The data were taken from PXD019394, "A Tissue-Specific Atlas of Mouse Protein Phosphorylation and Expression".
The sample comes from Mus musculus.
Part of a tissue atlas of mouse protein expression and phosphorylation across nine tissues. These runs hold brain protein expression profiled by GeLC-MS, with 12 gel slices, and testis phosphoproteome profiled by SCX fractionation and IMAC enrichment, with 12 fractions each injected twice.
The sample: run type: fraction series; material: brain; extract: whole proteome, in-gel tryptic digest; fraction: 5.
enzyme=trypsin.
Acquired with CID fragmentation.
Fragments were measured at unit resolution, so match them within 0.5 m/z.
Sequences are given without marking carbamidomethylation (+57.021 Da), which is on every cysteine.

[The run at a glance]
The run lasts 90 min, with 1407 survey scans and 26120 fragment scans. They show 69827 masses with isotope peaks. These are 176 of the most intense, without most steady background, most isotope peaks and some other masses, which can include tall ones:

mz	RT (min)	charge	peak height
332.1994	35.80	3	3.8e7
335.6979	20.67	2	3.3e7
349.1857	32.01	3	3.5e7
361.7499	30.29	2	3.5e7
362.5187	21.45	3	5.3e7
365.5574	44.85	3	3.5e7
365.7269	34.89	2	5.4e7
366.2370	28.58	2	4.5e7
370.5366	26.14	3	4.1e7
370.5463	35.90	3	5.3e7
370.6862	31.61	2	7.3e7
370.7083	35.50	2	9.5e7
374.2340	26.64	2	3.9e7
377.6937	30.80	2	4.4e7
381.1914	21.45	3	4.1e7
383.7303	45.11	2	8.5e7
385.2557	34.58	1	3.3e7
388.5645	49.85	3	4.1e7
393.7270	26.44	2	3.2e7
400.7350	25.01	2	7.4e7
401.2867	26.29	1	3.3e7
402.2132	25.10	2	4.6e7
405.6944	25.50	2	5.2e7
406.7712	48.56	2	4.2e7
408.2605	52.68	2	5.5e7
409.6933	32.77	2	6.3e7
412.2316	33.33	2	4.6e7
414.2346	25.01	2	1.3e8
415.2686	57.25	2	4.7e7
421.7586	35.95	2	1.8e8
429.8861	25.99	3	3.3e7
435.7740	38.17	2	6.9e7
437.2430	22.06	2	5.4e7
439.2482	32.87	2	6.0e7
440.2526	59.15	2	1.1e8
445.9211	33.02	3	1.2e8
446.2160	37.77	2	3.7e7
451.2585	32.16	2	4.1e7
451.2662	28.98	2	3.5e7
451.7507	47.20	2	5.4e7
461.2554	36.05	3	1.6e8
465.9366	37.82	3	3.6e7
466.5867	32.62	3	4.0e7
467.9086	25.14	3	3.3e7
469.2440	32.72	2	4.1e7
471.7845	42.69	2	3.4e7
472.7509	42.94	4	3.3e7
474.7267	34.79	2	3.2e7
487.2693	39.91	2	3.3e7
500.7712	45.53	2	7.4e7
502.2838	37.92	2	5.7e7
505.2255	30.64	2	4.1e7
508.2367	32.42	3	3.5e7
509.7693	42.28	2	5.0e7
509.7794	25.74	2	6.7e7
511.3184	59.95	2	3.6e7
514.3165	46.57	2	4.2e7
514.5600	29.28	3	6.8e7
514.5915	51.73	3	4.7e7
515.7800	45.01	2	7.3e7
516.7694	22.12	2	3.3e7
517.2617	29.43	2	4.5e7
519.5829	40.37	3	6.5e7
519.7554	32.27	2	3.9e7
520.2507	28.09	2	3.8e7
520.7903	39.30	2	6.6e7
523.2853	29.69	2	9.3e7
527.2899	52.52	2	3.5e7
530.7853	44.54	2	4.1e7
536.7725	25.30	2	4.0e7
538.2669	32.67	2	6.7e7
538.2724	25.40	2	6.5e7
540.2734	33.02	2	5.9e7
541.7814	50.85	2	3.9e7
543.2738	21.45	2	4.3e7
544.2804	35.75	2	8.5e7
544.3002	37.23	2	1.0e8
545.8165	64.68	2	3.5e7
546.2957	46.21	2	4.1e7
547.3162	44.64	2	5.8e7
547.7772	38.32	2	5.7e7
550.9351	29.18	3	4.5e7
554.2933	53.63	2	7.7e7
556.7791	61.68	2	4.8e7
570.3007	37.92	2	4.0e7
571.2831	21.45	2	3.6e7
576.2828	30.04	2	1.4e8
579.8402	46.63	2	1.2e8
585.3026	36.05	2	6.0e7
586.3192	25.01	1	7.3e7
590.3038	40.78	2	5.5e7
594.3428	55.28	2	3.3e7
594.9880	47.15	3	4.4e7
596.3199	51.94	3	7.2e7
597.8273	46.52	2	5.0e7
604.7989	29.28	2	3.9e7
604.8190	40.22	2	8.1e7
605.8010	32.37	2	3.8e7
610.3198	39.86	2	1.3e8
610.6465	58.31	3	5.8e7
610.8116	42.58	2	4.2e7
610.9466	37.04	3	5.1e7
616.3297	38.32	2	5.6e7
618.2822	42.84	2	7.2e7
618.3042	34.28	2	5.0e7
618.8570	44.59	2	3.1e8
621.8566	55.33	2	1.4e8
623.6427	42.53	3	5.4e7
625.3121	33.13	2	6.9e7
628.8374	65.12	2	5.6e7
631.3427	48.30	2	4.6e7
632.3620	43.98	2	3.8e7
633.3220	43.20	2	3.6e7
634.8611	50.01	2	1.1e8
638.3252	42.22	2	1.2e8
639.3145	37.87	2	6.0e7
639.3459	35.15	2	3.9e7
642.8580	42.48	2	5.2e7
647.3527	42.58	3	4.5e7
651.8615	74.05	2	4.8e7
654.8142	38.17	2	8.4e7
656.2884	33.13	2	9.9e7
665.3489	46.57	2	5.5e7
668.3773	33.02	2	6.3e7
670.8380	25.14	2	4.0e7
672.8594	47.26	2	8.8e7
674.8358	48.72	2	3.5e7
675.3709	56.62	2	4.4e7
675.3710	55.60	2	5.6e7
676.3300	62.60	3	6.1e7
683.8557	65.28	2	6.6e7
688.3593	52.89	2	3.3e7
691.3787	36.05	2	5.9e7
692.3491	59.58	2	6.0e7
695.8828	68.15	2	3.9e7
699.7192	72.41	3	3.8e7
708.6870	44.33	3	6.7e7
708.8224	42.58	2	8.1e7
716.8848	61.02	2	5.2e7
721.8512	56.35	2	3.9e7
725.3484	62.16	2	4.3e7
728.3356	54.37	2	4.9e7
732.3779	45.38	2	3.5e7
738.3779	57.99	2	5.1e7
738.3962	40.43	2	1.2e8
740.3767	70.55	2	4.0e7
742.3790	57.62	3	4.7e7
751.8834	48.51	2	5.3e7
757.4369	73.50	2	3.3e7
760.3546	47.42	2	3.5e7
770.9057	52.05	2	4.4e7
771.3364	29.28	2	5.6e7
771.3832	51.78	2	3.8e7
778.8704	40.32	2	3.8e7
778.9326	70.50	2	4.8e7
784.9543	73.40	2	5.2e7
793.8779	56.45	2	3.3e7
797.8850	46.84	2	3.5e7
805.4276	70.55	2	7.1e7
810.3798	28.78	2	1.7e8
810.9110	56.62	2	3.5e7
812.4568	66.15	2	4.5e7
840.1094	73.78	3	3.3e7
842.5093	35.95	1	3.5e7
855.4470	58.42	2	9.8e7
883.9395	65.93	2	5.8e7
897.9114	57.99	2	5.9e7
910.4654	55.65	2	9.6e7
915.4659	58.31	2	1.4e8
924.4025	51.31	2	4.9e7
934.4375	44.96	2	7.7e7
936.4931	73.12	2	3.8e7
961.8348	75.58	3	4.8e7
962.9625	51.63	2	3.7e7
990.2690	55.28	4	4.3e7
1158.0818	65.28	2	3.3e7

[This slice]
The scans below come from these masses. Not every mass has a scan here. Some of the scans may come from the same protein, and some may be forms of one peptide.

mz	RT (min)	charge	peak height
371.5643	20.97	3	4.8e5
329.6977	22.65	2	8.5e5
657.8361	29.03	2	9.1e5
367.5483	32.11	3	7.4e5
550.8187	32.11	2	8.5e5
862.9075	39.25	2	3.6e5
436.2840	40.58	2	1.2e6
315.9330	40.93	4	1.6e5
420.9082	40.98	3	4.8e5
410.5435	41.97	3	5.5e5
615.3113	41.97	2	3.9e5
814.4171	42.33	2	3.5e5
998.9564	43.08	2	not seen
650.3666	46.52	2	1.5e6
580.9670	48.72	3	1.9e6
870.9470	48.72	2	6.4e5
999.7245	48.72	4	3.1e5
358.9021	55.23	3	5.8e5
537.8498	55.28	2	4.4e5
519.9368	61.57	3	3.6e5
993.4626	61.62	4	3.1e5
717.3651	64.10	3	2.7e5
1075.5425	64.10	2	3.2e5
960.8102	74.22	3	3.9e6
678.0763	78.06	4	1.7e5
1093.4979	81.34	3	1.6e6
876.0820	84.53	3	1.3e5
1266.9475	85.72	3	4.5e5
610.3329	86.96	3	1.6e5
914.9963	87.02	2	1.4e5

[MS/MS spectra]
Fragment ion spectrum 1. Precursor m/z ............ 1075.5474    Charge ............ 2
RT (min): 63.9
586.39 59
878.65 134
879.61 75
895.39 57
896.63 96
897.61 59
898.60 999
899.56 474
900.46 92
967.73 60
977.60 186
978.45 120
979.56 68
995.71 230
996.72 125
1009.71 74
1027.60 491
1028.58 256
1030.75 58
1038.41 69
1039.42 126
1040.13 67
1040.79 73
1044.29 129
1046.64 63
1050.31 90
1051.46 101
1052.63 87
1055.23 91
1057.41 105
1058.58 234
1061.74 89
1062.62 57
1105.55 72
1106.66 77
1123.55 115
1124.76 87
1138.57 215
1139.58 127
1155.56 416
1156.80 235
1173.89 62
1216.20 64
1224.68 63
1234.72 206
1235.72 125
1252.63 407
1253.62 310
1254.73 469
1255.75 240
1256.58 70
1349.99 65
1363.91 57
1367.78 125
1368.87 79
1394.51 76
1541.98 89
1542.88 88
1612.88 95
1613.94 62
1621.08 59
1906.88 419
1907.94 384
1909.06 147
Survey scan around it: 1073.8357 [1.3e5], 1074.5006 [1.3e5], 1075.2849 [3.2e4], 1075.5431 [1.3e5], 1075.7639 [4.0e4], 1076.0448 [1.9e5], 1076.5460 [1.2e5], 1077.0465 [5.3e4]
Annotated peaks: 586.39 y5 | 878.65 b9-18 | 879.61 b9-18 13C | 896.63 b9 | 897.61 b9 13C | 898.60 y8 | 899.56 y8 13C | 967.73 a10 | 977.60 b10-18 | 978.45 b10-18 13C | 995.71 b10 | 996.72 b10 13C | 1009.71 y9-18 | 1027.60 y9 | 1028.58 y9 13C | 1105.55 b11-18 | 1106.66 b11-17 | 1123.55 b11 | 1138.57 y10-17 | 1139.58 y10-17 13C | 1155.56 y10 | 1224.68 a12 | 1234.72 b12-18 | 1252.63 b12 | 1253.62 b12 13C | 1254.73 y11 | 1255.75 y11 13C | 1367.78 y12 | 1368.87 y12 13C | 1541.98 y14 | 1542.88 y14 13C | 1612.88 y15 | 1613.94 y15 13C | 1906.88 b18 | 1907.94 b18 13C
Interpretation: GFSFVASSLVQEPSQQDVPK (0.99)
Source protein: Ribosomal protein S6 kinase alpha-2 (Rps6ka2, Q9WUT3)

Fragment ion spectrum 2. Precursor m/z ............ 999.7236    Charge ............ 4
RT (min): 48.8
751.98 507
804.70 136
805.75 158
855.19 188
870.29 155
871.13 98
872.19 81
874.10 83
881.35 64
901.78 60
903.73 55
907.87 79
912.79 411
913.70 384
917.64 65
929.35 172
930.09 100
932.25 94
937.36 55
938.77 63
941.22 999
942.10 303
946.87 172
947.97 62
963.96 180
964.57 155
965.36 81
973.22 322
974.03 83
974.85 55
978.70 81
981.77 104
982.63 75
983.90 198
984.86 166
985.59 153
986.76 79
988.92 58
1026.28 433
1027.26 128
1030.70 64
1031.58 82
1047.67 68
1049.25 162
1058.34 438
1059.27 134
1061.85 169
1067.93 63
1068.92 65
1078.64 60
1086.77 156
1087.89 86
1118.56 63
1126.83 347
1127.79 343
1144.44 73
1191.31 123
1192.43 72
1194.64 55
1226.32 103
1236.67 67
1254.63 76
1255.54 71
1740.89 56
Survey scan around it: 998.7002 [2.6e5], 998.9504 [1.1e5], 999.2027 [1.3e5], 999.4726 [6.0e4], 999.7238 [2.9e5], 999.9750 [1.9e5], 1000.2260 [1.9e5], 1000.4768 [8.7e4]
Annotated peaks: 912.79 y17^2 | 937.36 b18^2 | 963.96 b19-18^2 | 973.22 b19^2 | 983.90 y29^3 | 988.92 y19-18^2 | 1026.28 y20^2 | 1047.67 b10 | 1049.25 b21-18^2 | 1058.34 b21^2 | 1061.85 y21^2 | 1086.77 b22^2 | 1126.83 y22^2 | 1191.31 y23^2 | 1194.64 b24^2
Interpretation: QAAAQPHTEIPEGITAEEAGIGDTPN(+0.98)QEDQAAGHVTQGR (0.35); QAAAQPHTEIPEGITAEEAGIGDTPNQ(+0.98)EDQAAGHVTQGR (0.15); QAAAQPHTEIPEGITAEEAGIGDTPNQEDQAAGHVTQ(+0.98)GR (0.15); QAAAQPHTEIPEGITAEEAGIGDTPNQEDQ(+0.98)AAGHVTQGR (0.10)
Source protein: Microtubule-associated protein tau (Mapt, P10637), if the peptide is right

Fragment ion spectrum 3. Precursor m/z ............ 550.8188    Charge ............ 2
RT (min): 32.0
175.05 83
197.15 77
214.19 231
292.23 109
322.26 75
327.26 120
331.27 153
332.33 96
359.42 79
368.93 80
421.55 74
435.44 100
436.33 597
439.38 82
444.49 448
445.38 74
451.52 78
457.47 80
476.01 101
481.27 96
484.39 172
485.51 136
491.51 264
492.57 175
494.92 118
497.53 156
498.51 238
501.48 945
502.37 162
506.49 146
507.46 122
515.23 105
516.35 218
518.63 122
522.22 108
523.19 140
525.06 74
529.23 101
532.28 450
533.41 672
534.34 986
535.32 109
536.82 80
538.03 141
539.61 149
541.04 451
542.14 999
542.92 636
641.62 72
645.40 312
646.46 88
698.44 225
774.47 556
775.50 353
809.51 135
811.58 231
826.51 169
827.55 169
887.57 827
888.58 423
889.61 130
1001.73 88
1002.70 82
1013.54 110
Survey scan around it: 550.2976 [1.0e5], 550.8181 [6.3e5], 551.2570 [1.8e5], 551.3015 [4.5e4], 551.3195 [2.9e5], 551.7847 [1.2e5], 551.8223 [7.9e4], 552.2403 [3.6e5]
Annotated peaks: 197.15 b2-17 | 214.19 b2 | 327.26 b3 | 444.49 y7^2 | 501.48 y8^2 | 516.35 y4 | 542.14 precursor-18^2 | 645.40 y5 | 646.46 y5 13C | 774.47 y6 | 775.50 y6 13C | 809.51 b7-17 | 826.51 b7 | 887.57 y7 | 888.58 y7 13C | 1001.73 y8
Interpretation: VNLEEQLKK (0.99)
Source protein: Rab GTPase-binding effector protein 1 (Rabep1, O35551)

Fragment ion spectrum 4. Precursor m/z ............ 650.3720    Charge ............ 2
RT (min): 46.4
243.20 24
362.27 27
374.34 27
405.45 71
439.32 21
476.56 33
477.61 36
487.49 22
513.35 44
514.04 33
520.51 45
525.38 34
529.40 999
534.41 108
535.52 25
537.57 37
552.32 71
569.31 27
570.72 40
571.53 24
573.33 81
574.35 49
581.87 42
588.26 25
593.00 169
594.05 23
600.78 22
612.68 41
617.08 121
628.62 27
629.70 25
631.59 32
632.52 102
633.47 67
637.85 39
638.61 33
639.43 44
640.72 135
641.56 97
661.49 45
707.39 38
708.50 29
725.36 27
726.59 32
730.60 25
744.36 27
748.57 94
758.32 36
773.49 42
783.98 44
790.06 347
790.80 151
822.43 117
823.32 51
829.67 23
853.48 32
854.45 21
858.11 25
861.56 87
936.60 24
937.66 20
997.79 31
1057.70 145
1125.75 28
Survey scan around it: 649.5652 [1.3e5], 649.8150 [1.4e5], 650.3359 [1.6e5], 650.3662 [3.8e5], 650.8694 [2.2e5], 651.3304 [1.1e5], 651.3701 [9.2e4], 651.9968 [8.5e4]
Annotated peaks: 243.20 b2 | 374.34 y3 | 439.32 b4 | 487.49 y4 | 529.40 y10^2 | 534.41 b5-18 | 535.52 b5-18 13C | 552.32 b5 | 639.43 b6 | 661.49 y6 | 726.59 b7 | 730.60 y7-18 | 748.57 y7 | 861.56 y8 | 997.79 b10 | 1057.70 y10 | 1125.75 b11
Interpretation: LEPVLSSSLAQR (0.90)
Source protein: Ribosomal protein S6 kinase alpha-2 (Rps6ka2, Q9WUT3)

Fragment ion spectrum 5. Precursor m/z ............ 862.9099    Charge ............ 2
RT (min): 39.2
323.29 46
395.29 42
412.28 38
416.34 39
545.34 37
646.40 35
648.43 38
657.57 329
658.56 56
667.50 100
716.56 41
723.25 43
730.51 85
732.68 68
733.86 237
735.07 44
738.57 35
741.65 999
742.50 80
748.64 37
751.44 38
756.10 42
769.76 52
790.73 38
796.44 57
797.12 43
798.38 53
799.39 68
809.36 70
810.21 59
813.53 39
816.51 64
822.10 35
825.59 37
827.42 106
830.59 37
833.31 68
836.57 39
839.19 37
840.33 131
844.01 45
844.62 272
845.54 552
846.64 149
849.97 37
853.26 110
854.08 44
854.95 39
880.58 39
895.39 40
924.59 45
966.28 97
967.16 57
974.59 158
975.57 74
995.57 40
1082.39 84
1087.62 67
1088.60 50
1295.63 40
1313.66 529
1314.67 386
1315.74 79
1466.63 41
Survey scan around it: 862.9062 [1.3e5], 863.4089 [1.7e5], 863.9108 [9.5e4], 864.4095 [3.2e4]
Annotated peaks: 323.29 b3-18 | 395.29 b4-17 | 412.28 b4 | 416.34 y3 | 545.34 y4 | 657.57 y11^2 | 730.51 y6 | 741.65 y13^2 | 751.44 b7 | 827.42 y7-18 | 845.54 y7 | 846.64 y7 13C | 880.58 b8 | 974.59 y8 | 975.57 y8 13C | 995.57 b9 | 1087.62 y9 | 1088.60 y9 13C | 1295.63 y11-18 | 1313.66 y11 | 1314.67 y11 13C
Interpretation: ENPAPELEN(+0.98)GQEQLR (0.99)
Source protein: G protein-regulated inducer of neurite outgrowth 3 (Gprin3, Q8BWS5)

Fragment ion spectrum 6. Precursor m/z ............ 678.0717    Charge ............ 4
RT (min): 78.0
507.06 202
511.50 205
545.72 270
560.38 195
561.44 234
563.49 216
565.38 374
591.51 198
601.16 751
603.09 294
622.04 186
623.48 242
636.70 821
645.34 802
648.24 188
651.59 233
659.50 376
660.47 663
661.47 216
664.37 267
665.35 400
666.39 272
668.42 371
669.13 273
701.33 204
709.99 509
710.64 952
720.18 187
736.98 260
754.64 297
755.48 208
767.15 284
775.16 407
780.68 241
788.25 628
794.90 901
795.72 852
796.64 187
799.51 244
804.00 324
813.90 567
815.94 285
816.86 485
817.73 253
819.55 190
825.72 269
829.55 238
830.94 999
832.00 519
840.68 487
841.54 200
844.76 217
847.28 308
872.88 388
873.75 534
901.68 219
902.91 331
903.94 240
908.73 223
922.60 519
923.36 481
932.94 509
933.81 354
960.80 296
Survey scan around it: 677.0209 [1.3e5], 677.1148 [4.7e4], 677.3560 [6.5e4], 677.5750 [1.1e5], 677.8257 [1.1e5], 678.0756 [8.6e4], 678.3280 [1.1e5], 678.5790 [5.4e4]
Annotated peaks: 645.34 b6 or b13^2 | 709.99 y12^2 or b14-18^2 | 754.64 b15^2 | 794.90 y14^2 | 932.94 y17^2
Interpretation: AVEDTEAQGFAGLFAAYTDHPPPFR selected as M+2 (0.60); AVEDTEAQ(+0.98)GFAGLFAAYTDHPPPFR selected as M+1 (0.15)
Source protein: Vacuolar protein sorting-associated protein 18 homolog (Vps18, Q8R307), if the peptide is right

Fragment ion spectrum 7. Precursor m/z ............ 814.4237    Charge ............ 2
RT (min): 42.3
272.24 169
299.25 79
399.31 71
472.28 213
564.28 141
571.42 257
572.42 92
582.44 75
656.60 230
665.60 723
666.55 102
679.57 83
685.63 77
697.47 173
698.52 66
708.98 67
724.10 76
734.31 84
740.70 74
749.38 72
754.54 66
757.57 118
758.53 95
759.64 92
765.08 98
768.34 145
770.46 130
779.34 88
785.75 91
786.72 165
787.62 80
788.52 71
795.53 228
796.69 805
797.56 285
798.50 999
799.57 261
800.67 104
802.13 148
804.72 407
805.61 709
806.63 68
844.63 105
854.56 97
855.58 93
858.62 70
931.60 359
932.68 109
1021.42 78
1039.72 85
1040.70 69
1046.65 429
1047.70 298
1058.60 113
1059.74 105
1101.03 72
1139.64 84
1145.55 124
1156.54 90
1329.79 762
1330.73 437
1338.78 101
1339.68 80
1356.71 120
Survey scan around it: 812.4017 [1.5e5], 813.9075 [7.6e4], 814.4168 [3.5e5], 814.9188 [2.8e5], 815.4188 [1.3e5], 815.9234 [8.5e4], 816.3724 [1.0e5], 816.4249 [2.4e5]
Annotated peaks: 272.24 y2 | 299.25 b4 | 472.28 y4 | 564.28 b7-18 | 571.42 y5 | 572.42 y5 13C | 582.44 b7 | 656.60 y13-18^2 | 665.60 y13^2 | 697.47 b8 | 698.52 b8 13C | 708.98 y14^2 | 757.57 y7 | 805.61 precursor-18^2 | 844.63 y8 | 931.60 y9 | 932.68 y9 13C | 1046.65 y10 | 1047.70 y10 13C | 1145.55 y11 | 1156.54 b13 | 1329.79 y13 | 1330.73 y13 13C | 1338.78 b15-18 | 1339.68 b15-18 13C | 1356.71 b15
Interpretation: GPGSPSVDSSSVVTVPR (0.99)
Source protein: FHF complex subunit HOOK-interacting protein 1B (Fhip1b, Q3U2I3)

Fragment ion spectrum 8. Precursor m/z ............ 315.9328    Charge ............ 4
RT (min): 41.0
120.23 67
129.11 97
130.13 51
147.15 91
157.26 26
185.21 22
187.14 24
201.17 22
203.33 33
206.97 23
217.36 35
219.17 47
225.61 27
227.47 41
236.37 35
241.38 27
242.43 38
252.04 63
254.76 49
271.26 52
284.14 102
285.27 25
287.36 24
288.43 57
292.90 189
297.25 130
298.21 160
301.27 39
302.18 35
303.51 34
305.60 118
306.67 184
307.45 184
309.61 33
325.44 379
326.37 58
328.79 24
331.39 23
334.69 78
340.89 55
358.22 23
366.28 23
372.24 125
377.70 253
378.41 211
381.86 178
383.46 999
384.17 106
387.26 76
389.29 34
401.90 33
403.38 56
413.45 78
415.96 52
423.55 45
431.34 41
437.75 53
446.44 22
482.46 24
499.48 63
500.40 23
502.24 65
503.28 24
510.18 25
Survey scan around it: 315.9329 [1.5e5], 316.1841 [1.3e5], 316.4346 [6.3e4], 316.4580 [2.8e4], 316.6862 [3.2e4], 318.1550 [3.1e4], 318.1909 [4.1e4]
Annotated peaks: 129.11 y1-18 | 147.15 y1 | 284.14 y2 | 306.67 b5^2 | 325.44 y5^2 | 381.86 y6^2 | 383.46 y9^3 | 431.34 y3 | 502.24 y4 | 503.28 y4 13C
Interpretation: LKQELFAFHK (0.99)
Source protein: Lethal(2) giant larvae protein homolog 1 (Llgl1, Q80Y17)

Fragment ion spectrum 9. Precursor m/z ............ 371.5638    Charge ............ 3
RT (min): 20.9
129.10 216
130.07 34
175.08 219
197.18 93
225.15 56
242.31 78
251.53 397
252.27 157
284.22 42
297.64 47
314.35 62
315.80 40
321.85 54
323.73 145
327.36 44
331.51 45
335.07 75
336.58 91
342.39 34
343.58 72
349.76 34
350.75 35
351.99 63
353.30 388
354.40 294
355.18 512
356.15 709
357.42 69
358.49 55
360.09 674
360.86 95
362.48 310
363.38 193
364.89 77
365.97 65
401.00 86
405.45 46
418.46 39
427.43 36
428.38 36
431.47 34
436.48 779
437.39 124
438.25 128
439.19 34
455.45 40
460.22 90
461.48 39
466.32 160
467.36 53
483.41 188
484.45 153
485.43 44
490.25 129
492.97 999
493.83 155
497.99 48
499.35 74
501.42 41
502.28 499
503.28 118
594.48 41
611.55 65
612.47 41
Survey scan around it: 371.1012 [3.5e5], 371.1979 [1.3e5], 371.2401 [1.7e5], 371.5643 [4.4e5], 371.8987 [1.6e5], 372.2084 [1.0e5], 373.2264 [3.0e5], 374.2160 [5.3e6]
Annotated peaks: 175.08 y1 | 355.18 b7^2 | 401.00 y7^2 | 436.48 y8^2 | 483.41 b5 | 492.97 y9^2 | 502.28 y4 | 503.28 y4 13C | 611.55 b6
Interpretation: KLAGLKPTER (0.99)
Source protein: Vacuolar protein sorting-associated protein 18 homolog (Vps18, Q8R307)

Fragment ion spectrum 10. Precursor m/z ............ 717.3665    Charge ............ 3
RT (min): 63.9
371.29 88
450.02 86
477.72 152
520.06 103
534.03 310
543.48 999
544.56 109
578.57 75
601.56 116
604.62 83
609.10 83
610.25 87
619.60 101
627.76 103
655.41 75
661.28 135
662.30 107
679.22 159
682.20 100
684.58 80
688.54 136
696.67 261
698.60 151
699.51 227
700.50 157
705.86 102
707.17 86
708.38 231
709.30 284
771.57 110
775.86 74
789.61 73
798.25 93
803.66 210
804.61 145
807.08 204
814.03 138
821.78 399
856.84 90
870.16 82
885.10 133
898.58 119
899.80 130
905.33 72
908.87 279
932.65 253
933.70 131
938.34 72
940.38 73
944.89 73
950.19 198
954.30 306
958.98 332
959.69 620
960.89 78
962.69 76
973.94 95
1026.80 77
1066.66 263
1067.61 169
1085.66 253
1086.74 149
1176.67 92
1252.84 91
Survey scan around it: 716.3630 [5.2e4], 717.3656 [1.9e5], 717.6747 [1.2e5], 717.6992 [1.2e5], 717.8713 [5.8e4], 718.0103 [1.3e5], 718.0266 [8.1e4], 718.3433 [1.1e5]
Annotated peaks: 450.02 y8^2 | 578.57 y10^2 | 627.76 y11^2 | 684.58 y12^2 | 771.57 y14^2 | 807.08 y15^2 | 856.84 y16^2 | 898.58 y8 | 944.89 b18-18^2 | 954.30 b18^2 | 973.94 y18^2
Interpretation: GFSFVASSLVQEPSQQDVPK (0.90)
Source protein: Ribosomal protein S6 kinase alpha-2 (Rps6ka2, Q9WUT3)

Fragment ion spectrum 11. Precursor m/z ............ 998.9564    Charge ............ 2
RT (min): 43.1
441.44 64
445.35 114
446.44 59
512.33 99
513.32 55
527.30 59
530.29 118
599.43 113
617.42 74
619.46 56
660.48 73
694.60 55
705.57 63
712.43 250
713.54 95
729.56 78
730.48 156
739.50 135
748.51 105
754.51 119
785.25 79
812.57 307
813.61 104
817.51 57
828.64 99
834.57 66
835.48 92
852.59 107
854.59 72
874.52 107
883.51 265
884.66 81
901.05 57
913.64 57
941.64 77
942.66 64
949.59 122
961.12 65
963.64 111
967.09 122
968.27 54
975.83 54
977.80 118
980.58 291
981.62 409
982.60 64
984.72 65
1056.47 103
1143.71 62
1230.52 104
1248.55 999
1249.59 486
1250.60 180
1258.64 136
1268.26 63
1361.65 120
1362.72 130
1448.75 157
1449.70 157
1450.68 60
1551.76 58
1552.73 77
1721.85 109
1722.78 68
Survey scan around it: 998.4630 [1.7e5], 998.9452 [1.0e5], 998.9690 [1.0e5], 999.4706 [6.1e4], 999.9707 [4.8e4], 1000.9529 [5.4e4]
Annotated peaks: 445.35 y5 | 530.29 b5-18 | 617.42 b6-18 | 619.46 y7 | 730.48 b7-18 | 748.51 b7 | 817.51 a8 | 874.52 y10-18 | 949.59 y11 | 1230.52 y14-18 | 1248.55 y14 | 1249.59 y14 13C | 1361.65 y15 | 1448.75 y16 | 1449.70 y16 13C | 1551.76 b16
Interpretation: TVM(+15.99)SLSLPSDGTGDSSPGSGK selected as M+1 (0.90)
Source protein: G protein-regulated inducer of neurite outgrowth 3 (Gprin3, Q8BWS5)

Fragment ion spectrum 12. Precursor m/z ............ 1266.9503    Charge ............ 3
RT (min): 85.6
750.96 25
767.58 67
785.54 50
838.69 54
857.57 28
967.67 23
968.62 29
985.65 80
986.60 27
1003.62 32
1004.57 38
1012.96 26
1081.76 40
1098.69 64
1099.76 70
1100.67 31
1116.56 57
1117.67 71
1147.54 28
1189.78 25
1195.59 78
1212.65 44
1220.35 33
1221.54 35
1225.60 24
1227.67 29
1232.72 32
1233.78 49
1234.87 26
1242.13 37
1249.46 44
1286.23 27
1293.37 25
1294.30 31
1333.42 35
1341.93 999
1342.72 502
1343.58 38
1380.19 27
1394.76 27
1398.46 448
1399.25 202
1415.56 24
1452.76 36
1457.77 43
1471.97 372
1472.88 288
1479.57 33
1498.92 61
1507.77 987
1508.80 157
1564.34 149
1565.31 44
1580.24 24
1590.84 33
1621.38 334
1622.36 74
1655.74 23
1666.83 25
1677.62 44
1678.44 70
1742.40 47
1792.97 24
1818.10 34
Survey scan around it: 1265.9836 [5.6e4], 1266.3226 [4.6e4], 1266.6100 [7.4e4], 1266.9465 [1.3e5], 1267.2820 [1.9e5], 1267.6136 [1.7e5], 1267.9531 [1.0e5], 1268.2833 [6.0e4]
Annotated peaks: 785.54 b7 | 985.65 b9-18 | 1003.62 b9 | 1098.69 b10-18 | 1116.56 b10 | 1147.54 y20^2 | 1286.23 b23^2 | 1341.93 y23^2 | 1398.46 y24^2 | 1471.97 y25^2 | 1507.77 y26^2 | 1564.34 y27^2 | 1621.38 y28^2 | 1742.40 y30^2 | 1792.97 y31^2
Interpretation: TLTEINIAFLPYESQVYSLDSADSFQ(+0.98)SFYSPHK (0.40); TLTEINIAFLPYESQ(+0.98)VYSLDSADSFQSFYSPHK (0.35)
Source protein: Syntaxin-binding protein 1 (Stxbp1, O08599), if the peptide is right

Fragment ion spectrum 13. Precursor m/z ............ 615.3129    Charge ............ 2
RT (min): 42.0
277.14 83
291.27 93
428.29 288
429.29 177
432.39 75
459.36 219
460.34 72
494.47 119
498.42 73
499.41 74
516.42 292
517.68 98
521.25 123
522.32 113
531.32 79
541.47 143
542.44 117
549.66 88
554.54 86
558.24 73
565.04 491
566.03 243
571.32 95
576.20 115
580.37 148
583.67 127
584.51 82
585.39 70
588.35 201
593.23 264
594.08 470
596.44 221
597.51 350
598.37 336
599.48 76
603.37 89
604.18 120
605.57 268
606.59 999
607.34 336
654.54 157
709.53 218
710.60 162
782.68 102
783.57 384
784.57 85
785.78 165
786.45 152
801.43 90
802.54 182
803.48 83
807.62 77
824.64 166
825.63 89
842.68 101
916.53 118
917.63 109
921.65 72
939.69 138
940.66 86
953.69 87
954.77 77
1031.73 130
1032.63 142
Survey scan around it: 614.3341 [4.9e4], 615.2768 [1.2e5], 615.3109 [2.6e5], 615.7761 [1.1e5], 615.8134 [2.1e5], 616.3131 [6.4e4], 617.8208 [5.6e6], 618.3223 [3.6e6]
Annotated peaks: 291.27 y3 | 428.29 y4 | 429.29 b4 | 516.42 y9^2 | 541.47 y5 | 558.24 b5-18 | 565.04 y10^2 | 606.59 precursor-18^2 | 654.54 y6 | 802.54 b7 | 803.48 b7 13C | 916.53 y8 | 921.65 b8-18 | 939.69 b8 | 940.66 b8 13C | 1031.73 y9
Interpretation: TPDDFLLHGSK (0.99)
Source protein: G protein-regulated inducer of neurite outgrowth 3 (Gprin3, Q8BWS5)

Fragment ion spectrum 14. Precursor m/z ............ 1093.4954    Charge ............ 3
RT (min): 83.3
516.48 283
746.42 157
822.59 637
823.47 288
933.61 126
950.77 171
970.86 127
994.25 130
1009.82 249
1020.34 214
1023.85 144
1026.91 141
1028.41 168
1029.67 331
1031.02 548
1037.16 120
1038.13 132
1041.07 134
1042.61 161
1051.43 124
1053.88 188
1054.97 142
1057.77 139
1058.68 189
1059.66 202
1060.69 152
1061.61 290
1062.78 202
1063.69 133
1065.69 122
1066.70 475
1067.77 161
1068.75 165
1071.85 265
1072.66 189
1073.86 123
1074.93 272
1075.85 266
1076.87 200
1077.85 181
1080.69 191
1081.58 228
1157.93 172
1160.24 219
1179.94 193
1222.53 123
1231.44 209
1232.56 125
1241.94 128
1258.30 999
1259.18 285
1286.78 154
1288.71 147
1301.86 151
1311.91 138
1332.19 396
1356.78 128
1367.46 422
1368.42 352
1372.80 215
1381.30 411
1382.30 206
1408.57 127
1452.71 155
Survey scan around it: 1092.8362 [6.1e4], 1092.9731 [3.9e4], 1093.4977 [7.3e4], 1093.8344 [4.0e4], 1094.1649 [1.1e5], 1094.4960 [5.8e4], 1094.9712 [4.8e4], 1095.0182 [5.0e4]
Annotated peaks: -
Interpretation: no reliable match

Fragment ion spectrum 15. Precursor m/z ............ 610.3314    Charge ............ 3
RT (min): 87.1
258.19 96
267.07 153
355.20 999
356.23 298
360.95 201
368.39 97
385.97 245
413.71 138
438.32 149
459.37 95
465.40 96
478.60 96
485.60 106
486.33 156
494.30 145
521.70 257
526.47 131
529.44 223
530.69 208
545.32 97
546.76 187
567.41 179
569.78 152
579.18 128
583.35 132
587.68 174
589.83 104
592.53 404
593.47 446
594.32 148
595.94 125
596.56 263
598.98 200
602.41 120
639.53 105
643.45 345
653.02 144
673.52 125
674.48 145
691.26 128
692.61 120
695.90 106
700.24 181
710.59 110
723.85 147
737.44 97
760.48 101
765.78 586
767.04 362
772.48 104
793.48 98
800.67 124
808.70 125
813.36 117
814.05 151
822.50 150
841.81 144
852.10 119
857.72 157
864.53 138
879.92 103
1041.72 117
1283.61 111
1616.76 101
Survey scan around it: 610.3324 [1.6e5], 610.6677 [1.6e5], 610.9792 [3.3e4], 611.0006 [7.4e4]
Annotated peaks: 438.32 y9^2 | 526.47 b5 | 529.44 y5 | 569.78 b11-18^2 | 579.18 b11^2 | 595.94 y12^2 | 639.53 b6 | 643.45 y13-18^2 | 673.52 y7 | 765.78 y15^2 | 857.72 y17^2 | 1041.72 b10
Interpretation: DALLLLMALSDGSPTVGR (0.99)
Source protein: FHF complex subunit HOOK-interacting protein 1B (Fhip1b, Q3U2I3)

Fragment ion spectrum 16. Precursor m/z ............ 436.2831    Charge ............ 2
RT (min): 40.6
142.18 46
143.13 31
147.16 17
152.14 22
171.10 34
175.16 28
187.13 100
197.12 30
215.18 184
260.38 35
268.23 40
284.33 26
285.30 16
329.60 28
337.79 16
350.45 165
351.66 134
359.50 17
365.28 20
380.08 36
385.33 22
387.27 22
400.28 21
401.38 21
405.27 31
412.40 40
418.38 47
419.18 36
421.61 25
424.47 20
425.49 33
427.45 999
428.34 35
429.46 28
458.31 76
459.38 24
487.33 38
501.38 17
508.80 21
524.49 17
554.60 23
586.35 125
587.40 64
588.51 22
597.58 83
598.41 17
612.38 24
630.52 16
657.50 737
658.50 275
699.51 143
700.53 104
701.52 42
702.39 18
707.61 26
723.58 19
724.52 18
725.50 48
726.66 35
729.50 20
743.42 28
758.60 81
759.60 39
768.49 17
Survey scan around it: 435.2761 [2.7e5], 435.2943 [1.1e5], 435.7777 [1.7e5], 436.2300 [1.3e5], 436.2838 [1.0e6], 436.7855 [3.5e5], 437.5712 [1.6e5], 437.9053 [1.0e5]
Annotated peaks: 147.16 y1 | 187.13 a2 | 197.12 b2-18 | 215.18 b2 | 260.38 y2 | 268.23 b3-18 | 385.33 b4 | 427.45 precursor-18^2 | 487.33 y4 | 586.35 y5 | 587.40 y5 13C | 612.38 b6 | 657.50 y6 | 658.50 y6 13C | 725.50 b7 | 758.60 y7 | 759.60 y7 13C
Interpretation: LTAVQVLK (0.99)
Source protein: Ribosomal protein S6 kinase alpha-2 (Rps6ka2, Q9WUT3)

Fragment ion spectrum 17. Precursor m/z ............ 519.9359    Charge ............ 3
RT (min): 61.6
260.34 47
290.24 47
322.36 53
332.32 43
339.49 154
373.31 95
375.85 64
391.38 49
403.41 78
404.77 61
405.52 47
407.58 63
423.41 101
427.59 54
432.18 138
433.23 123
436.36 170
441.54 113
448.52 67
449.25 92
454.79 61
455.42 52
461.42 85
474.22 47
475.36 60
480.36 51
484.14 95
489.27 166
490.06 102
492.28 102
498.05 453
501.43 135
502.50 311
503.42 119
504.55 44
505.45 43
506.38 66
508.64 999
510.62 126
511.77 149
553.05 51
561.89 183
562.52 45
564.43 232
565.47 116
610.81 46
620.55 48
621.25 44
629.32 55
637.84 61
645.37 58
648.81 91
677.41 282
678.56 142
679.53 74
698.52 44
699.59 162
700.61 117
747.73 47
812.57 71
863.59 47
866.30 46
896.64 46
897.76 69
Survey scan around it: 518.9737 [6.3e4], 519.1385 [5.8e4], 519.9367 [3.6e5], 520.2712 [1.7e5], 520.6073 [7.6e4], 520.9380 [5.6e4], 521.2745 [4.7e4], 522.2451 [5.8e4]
Annotated peaks: 322.36 y2 | 332.32 b6^2 | 339.49 y5^2 | 375.85 b7^2 | 404.77 y6^2 | 436.36 y3 | 441.54 b8^2 | 448.52 y7^2 | 498.05 b9^2 | 561.89 b10^2 | 564.43 y4 | 565.47 y4 13C | 677.41 y5 | 678.56 y5 13C
Interpretation: QHGVLQSMLQNFR (0.99)
Source protein: G protein-regulated inducer of neurite outgrowth 3 (Gprin3, Q8BWS5)

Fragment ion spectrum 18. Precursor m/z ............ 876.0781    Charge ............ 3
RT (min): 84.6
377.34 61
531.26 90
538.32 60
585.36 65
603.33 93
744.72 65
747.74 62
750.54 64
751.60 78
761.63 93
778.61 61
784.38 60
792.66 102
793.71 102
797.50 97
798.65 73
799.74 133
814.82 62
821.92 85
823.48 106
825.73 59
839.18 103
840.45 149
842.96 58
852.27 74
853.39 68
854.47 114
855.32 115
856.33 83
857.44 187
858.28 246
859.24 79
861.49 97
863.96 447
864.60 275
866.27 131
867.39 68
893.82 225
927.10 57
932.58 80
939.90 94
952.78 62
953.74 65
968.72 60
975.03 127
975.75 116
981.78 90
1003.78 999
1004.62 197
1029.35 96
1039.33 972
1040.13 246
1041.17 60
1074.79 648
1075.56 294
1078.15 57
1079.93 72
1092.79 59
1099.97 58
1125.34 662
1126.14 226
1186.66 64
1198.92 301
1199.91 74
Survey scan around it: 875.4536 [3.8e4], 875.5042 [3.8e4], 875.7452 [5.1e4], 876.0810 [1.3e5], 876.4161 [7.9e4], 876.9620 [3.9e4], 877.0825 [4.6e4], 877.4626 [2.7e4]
Annotated peaks: 377.34 b3 | 531.26 b5-18 | 603.33 b6-17 | 792.66 y14^2 | 799.74 y22^3 | 840.45 b8 | 842.96 y15^2 | 893.82 y16^2 | 975.03 y17^2 | 1003.78 y18^2 | 1039.33 y19^2 | 1074.79 y20^2 | 1125.34 y21^2 | 1198.92 y22^2
Interpretation: DNFTAAGYTTLEAVVHMSQDDLAR selected as M+1 (0.75); DNFTAAGYTTLEAVVHMSQ(+0.98)DDLAR (0.10)
Source protein: Ephrin type-A receptor 4 (Epha4, Q03137)

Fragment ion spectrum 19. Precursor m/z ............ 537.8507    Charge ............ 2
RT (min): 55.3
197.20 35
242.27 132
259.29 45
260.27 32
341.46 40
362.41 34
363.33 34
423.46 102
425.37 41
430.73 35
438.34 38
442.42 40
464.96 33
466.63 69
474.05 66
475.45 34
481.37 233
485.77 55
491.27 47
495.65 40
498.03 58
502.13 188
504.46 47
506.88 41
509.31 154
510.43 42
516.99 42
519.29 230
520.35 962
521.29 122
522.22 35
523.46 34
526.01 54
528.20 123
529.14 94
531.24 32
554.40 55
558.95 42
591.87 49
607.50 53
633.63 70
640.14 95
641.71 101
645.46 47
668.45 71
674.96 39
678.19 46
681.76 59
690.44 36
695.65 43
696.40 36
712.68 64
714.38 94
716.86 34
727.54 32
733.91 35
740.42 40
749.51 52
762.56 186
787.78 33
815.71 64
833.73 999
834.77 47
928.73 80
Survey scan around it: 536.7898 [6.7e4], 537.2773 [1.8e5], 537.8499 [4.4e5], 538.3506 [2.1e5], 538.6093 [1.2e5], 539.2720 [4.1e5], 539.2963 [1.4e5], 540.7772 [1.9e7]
Annotated peaks: 242.27 b2 | 425.37 b4-17 | 442.42 b4 | 481.37 y8^2 | 520.35 y4 | 521.29 y4 13C | 633.63 y5 | 668.45 b6 | 762.56 y6 | 833.73 y7 | 834.77 y7 13C | 928.73 b8
Interpretation: LKAEILFLK (0.99)
Source protein: Rab GTPase-binding effector protein 1 (Rabep1, O35551)

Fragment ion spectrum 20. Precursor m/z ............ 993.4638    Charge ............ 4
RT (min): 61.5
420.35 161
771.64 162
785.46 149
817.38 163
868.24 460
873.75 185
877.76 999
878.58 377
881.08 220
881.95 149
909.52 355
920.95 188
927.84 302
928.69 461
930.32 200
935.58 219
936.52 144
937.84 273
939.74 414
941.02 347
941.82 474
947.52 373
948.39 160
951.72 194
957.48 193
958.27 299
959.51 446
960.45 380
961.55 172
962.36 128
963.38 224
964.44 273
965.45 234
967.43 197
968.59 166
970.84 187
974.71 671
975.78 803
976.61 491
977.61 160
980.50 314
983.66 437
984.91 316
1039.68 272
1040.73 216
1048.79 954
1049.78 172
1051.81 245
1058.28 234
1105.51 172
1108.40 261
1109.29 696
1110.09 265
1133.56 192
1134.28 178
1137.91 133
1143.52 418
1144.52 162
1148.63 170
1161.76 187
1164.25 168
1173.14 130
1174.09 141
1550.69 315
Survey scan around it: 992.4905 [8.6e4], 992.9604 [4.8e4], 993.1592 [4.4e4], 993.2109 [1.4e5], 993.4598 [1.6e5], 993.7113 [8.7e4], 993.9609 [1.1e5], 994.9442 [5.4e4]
Annotated peaks: 771.64 y15^2 | 817.38 b7 | 877.76 y17^2 | 881.08 b16^2 | 927.84 y18^2 | 964.44 b8 | 984.91 b18-18^2 | 1039.68 y20-18^2 | 1048.79 y20^2 | 1051.81 y30^3 | 1058.28 b19^2 | 1105.51 y21^2 | 1108.40 b20^2 | 1133.56 y22^2 | 1143.52 y32^3
Interpretation: NQEGLCDFPSPENSQGILQTPDIASPSADRPEGEGQK selected as M+2 (0.60); NQEGLCDFPSPEN(+0.98)SQGILQTPDIASPSADRPEGEGQK selected as M+1 (0.15); NQEGLCDFPSPENSQGILQTPDIASPSADRPEGEGQ(+0.98)K selected as M+1 (0.05)
Source protein: G protein-regulated inducer of neurite outgrowth 3 (Gprin3, Q8BWS5), if the peptide is right

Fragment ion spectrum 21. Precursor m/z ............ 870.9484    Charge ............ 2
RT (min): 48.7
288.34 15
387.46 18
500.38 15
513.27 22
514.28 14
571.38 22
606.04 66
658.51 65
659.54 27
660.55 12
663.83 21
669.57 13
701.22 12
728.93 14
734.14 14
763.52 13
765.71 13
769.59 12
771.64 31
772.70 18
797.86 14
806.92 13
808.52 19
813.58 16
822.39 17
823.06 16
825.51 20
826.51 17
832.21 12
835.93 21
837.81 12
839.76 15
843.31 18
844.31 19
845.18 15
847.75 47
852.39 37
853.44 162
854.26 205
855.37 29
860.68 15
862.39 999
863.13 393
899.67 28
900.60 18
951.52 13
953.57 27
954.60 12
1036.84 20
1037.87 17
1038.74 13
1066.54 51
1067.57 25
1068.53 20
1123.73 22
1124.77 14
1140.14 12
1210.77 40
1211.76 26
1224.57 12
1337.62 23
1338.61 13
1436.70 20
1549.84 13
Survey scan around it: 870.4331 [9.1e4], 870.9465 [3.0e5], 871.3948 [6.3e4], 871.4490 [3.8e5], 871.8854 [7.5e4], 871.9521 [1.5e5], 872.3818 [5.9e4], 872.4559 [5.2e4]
Annotated peaks: 513.27 b5-18 | 571.38 y5 | 606.04 y11^2 | 658.51 y6 | 659.54 y6 13C | 771.64 y7 | 772.70 y7 13C | 862.39 precursor-18^2 | 899.67 y8 | 900.60 y8 13C | 953.57 b9-17 | 954.60 b9-17 13C | 1036.84 y9 | 1037.87 y9 13C | 1066.54 b10-17 | 1067.57 b10-17 13C | 1123.73 y10 | 1124.77 y10 13C | 1210.77 y11 | 1211.76 y11 13C | 1337.62 b13-17 | 1338.61 b13-17 13C | 1436.70 b14-17
Interpretation: QSAEDSSHQISALVLR (0.99)
Source protein: Rab GTPase-binding effector protein 1 (Rabep1, O35551)

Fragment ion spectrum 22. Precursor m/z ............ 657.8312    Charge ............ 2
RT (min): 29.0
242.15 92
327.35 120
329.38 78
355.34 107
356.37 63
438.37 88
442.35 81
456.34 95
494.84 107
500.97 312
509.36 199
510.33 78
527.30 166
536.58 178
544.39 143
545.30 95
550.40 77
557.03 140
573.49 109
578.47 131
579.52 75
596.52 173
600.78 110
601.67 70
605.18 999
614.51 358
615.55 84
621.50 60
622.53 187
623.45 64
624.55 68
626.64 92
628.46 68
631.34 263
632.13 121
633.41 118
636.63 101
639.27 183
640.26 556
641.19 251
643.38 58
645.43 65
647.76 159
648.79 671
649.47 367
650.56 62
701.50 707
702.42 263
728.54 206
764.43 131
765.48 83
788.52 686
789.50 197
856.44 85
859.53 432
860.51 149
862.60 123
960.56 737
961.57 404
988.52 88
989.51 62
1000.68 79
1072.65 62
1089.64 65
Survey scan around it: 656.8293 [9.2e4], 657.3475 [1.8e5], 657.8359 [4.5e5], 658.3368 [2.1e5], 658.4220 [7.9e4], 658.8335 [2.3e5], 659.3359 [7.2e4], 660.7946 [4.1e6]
Annotated peaks: 242.15 b3 | 327.35 a4 | 329.38 y3 | 355.34 b4 | 438.37 b5-18 | 456.34 b5 | 509.36 b6-18 | 527.30 b6 | 614.51 b7 or y13^2 | 648.79 precursor-18^2 | 701.50 y7 | 702.42 y7 13C | 788.52 y8 | 789.50 y8 13C | 859.53 y9 | 860.51 y9 13C | 960.56 y10 | 961.57 y10 13C
Interpretation: SPGLTASPTSSPGR (0.90)
Source protein: a variant or close relative of FHF complex subunit HOOK-interacting protein 1B (Fhip1b, Q3U2I3)

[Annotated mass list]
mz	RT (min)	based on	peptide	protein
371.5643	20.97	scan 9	KLAGLKPTER	Vps18
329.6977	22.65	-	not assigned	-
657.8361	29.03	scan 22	SPGLTASPTSSPGR	a variant or close relative of Fhip1b
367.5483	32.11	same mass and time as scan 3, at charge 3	VNLEEQLKK	Rabep1
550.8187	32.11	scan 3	VNLEEQLKK	Rabep1
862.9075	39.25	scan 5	ENPAPELEN(+0.98)GQEQLR	Gprin3
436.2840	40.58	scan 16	LTAVQVLK	Rps6ka2
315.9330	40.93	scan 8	LKQELFAFHK	Llgl1
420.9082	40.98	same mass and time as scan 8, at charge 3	LKQELFAFHK	Llgl1
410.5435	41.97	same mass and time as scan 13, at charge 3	TPDDFLLHGSK	Gprin3
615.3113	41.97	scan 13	TPDDFLLHGSK	Gprin3
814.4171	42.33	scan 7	GPGSPSVDSSSVVTVPR	Fhip1b
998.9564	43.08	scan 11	TVM(+15.99)SLSLPSDGTGDSSPGSGK selected as M+1	Gprin3
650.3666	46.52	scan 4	LEPVLSSSLAQR	Rps6ka2
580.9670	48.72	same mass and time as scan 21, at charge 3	QSAEDSSHQISALVLR	Rabep1
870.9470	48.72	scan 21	QSAEDSSHQISALVLR	Rabep1
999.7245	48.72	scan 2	QAAAQPHTEIPEGITAEEAGIGDTPN(+0.98)QEDQAAGHVTQGR (only a guess)	Mapt, if the peptide is right
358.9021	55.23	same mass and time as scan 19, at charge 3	LKAEILFLK	Rabep1
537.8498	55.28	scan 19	LKAEILFLK	Rabep1
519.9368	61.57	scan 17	QHGVLQSMLQNFR	Gprin3
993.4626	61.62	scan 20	NQEGLCDFPSPENSQGILQTPDIASPSADRPEGEGQK selected as M+2 (uncertain)	Gprin3, if the peptide is right
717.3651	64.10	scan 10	GFSFVASSLVQEPSQQDVPK	Rps6ka2
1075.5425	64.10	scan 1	GFSFVASSLVQEPSQQDVPK	Rps6ka2
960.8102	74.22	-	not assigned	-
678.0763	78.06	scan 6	AVEDTEAQGFAGLFAAYTDHPPPFR selected as M+2 (uncertain)	Vps18, if the peptide is right
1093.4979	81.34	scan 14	not assigned	-
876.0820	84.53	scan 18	DNFTAAGYTTLEAVVHMSQDDLAR selected as M+1 (uncertain)	Epha4
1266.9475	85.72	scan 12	TLTEINIAFLPYESQVYSLDSADSFQ(+0.98)SFYSPHK (only a guess)	Stxbp1, if the peptide is right
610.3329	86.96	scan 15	DALLLLMALSDGSPTVGR	Fhip1b
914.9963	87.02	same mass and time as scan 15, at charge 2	DALLLLMALSDGSPTVGR	Fhip1b

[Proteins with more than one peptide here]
- Scans 1, 4, 10 and 16: 3 peptides of Ribosomal protein S6 kinase alpha-2 (Rps6ka2, Q9WUT3). These scans cover residues 375-394, 661-668 and 711-722 of its 733 residues.
- Scans 3, 19 and 21: 3 peptides of Rab GTPase-binding effector protein 1 (Rabep1, O35551). These scans cover residues 587-602, 702-710 and 777-785 of its 862 residues.
- Scans 5, 11, 13 and 17: 4 peptides of G protein-regulated inducer of neurite outgrowth 3 (Gprin3, Q8BWS5). These scans cover residues 94-104, 337-351, 590-610 and 736-748 of its 763 residues. Scan 20 may belong here too.
- Scans 7, 15 and 22: 3 peptides of FHF complex subunit HOOK-interacting protein 1B (Fhip1b, Q3U2I3) or of its close relatives.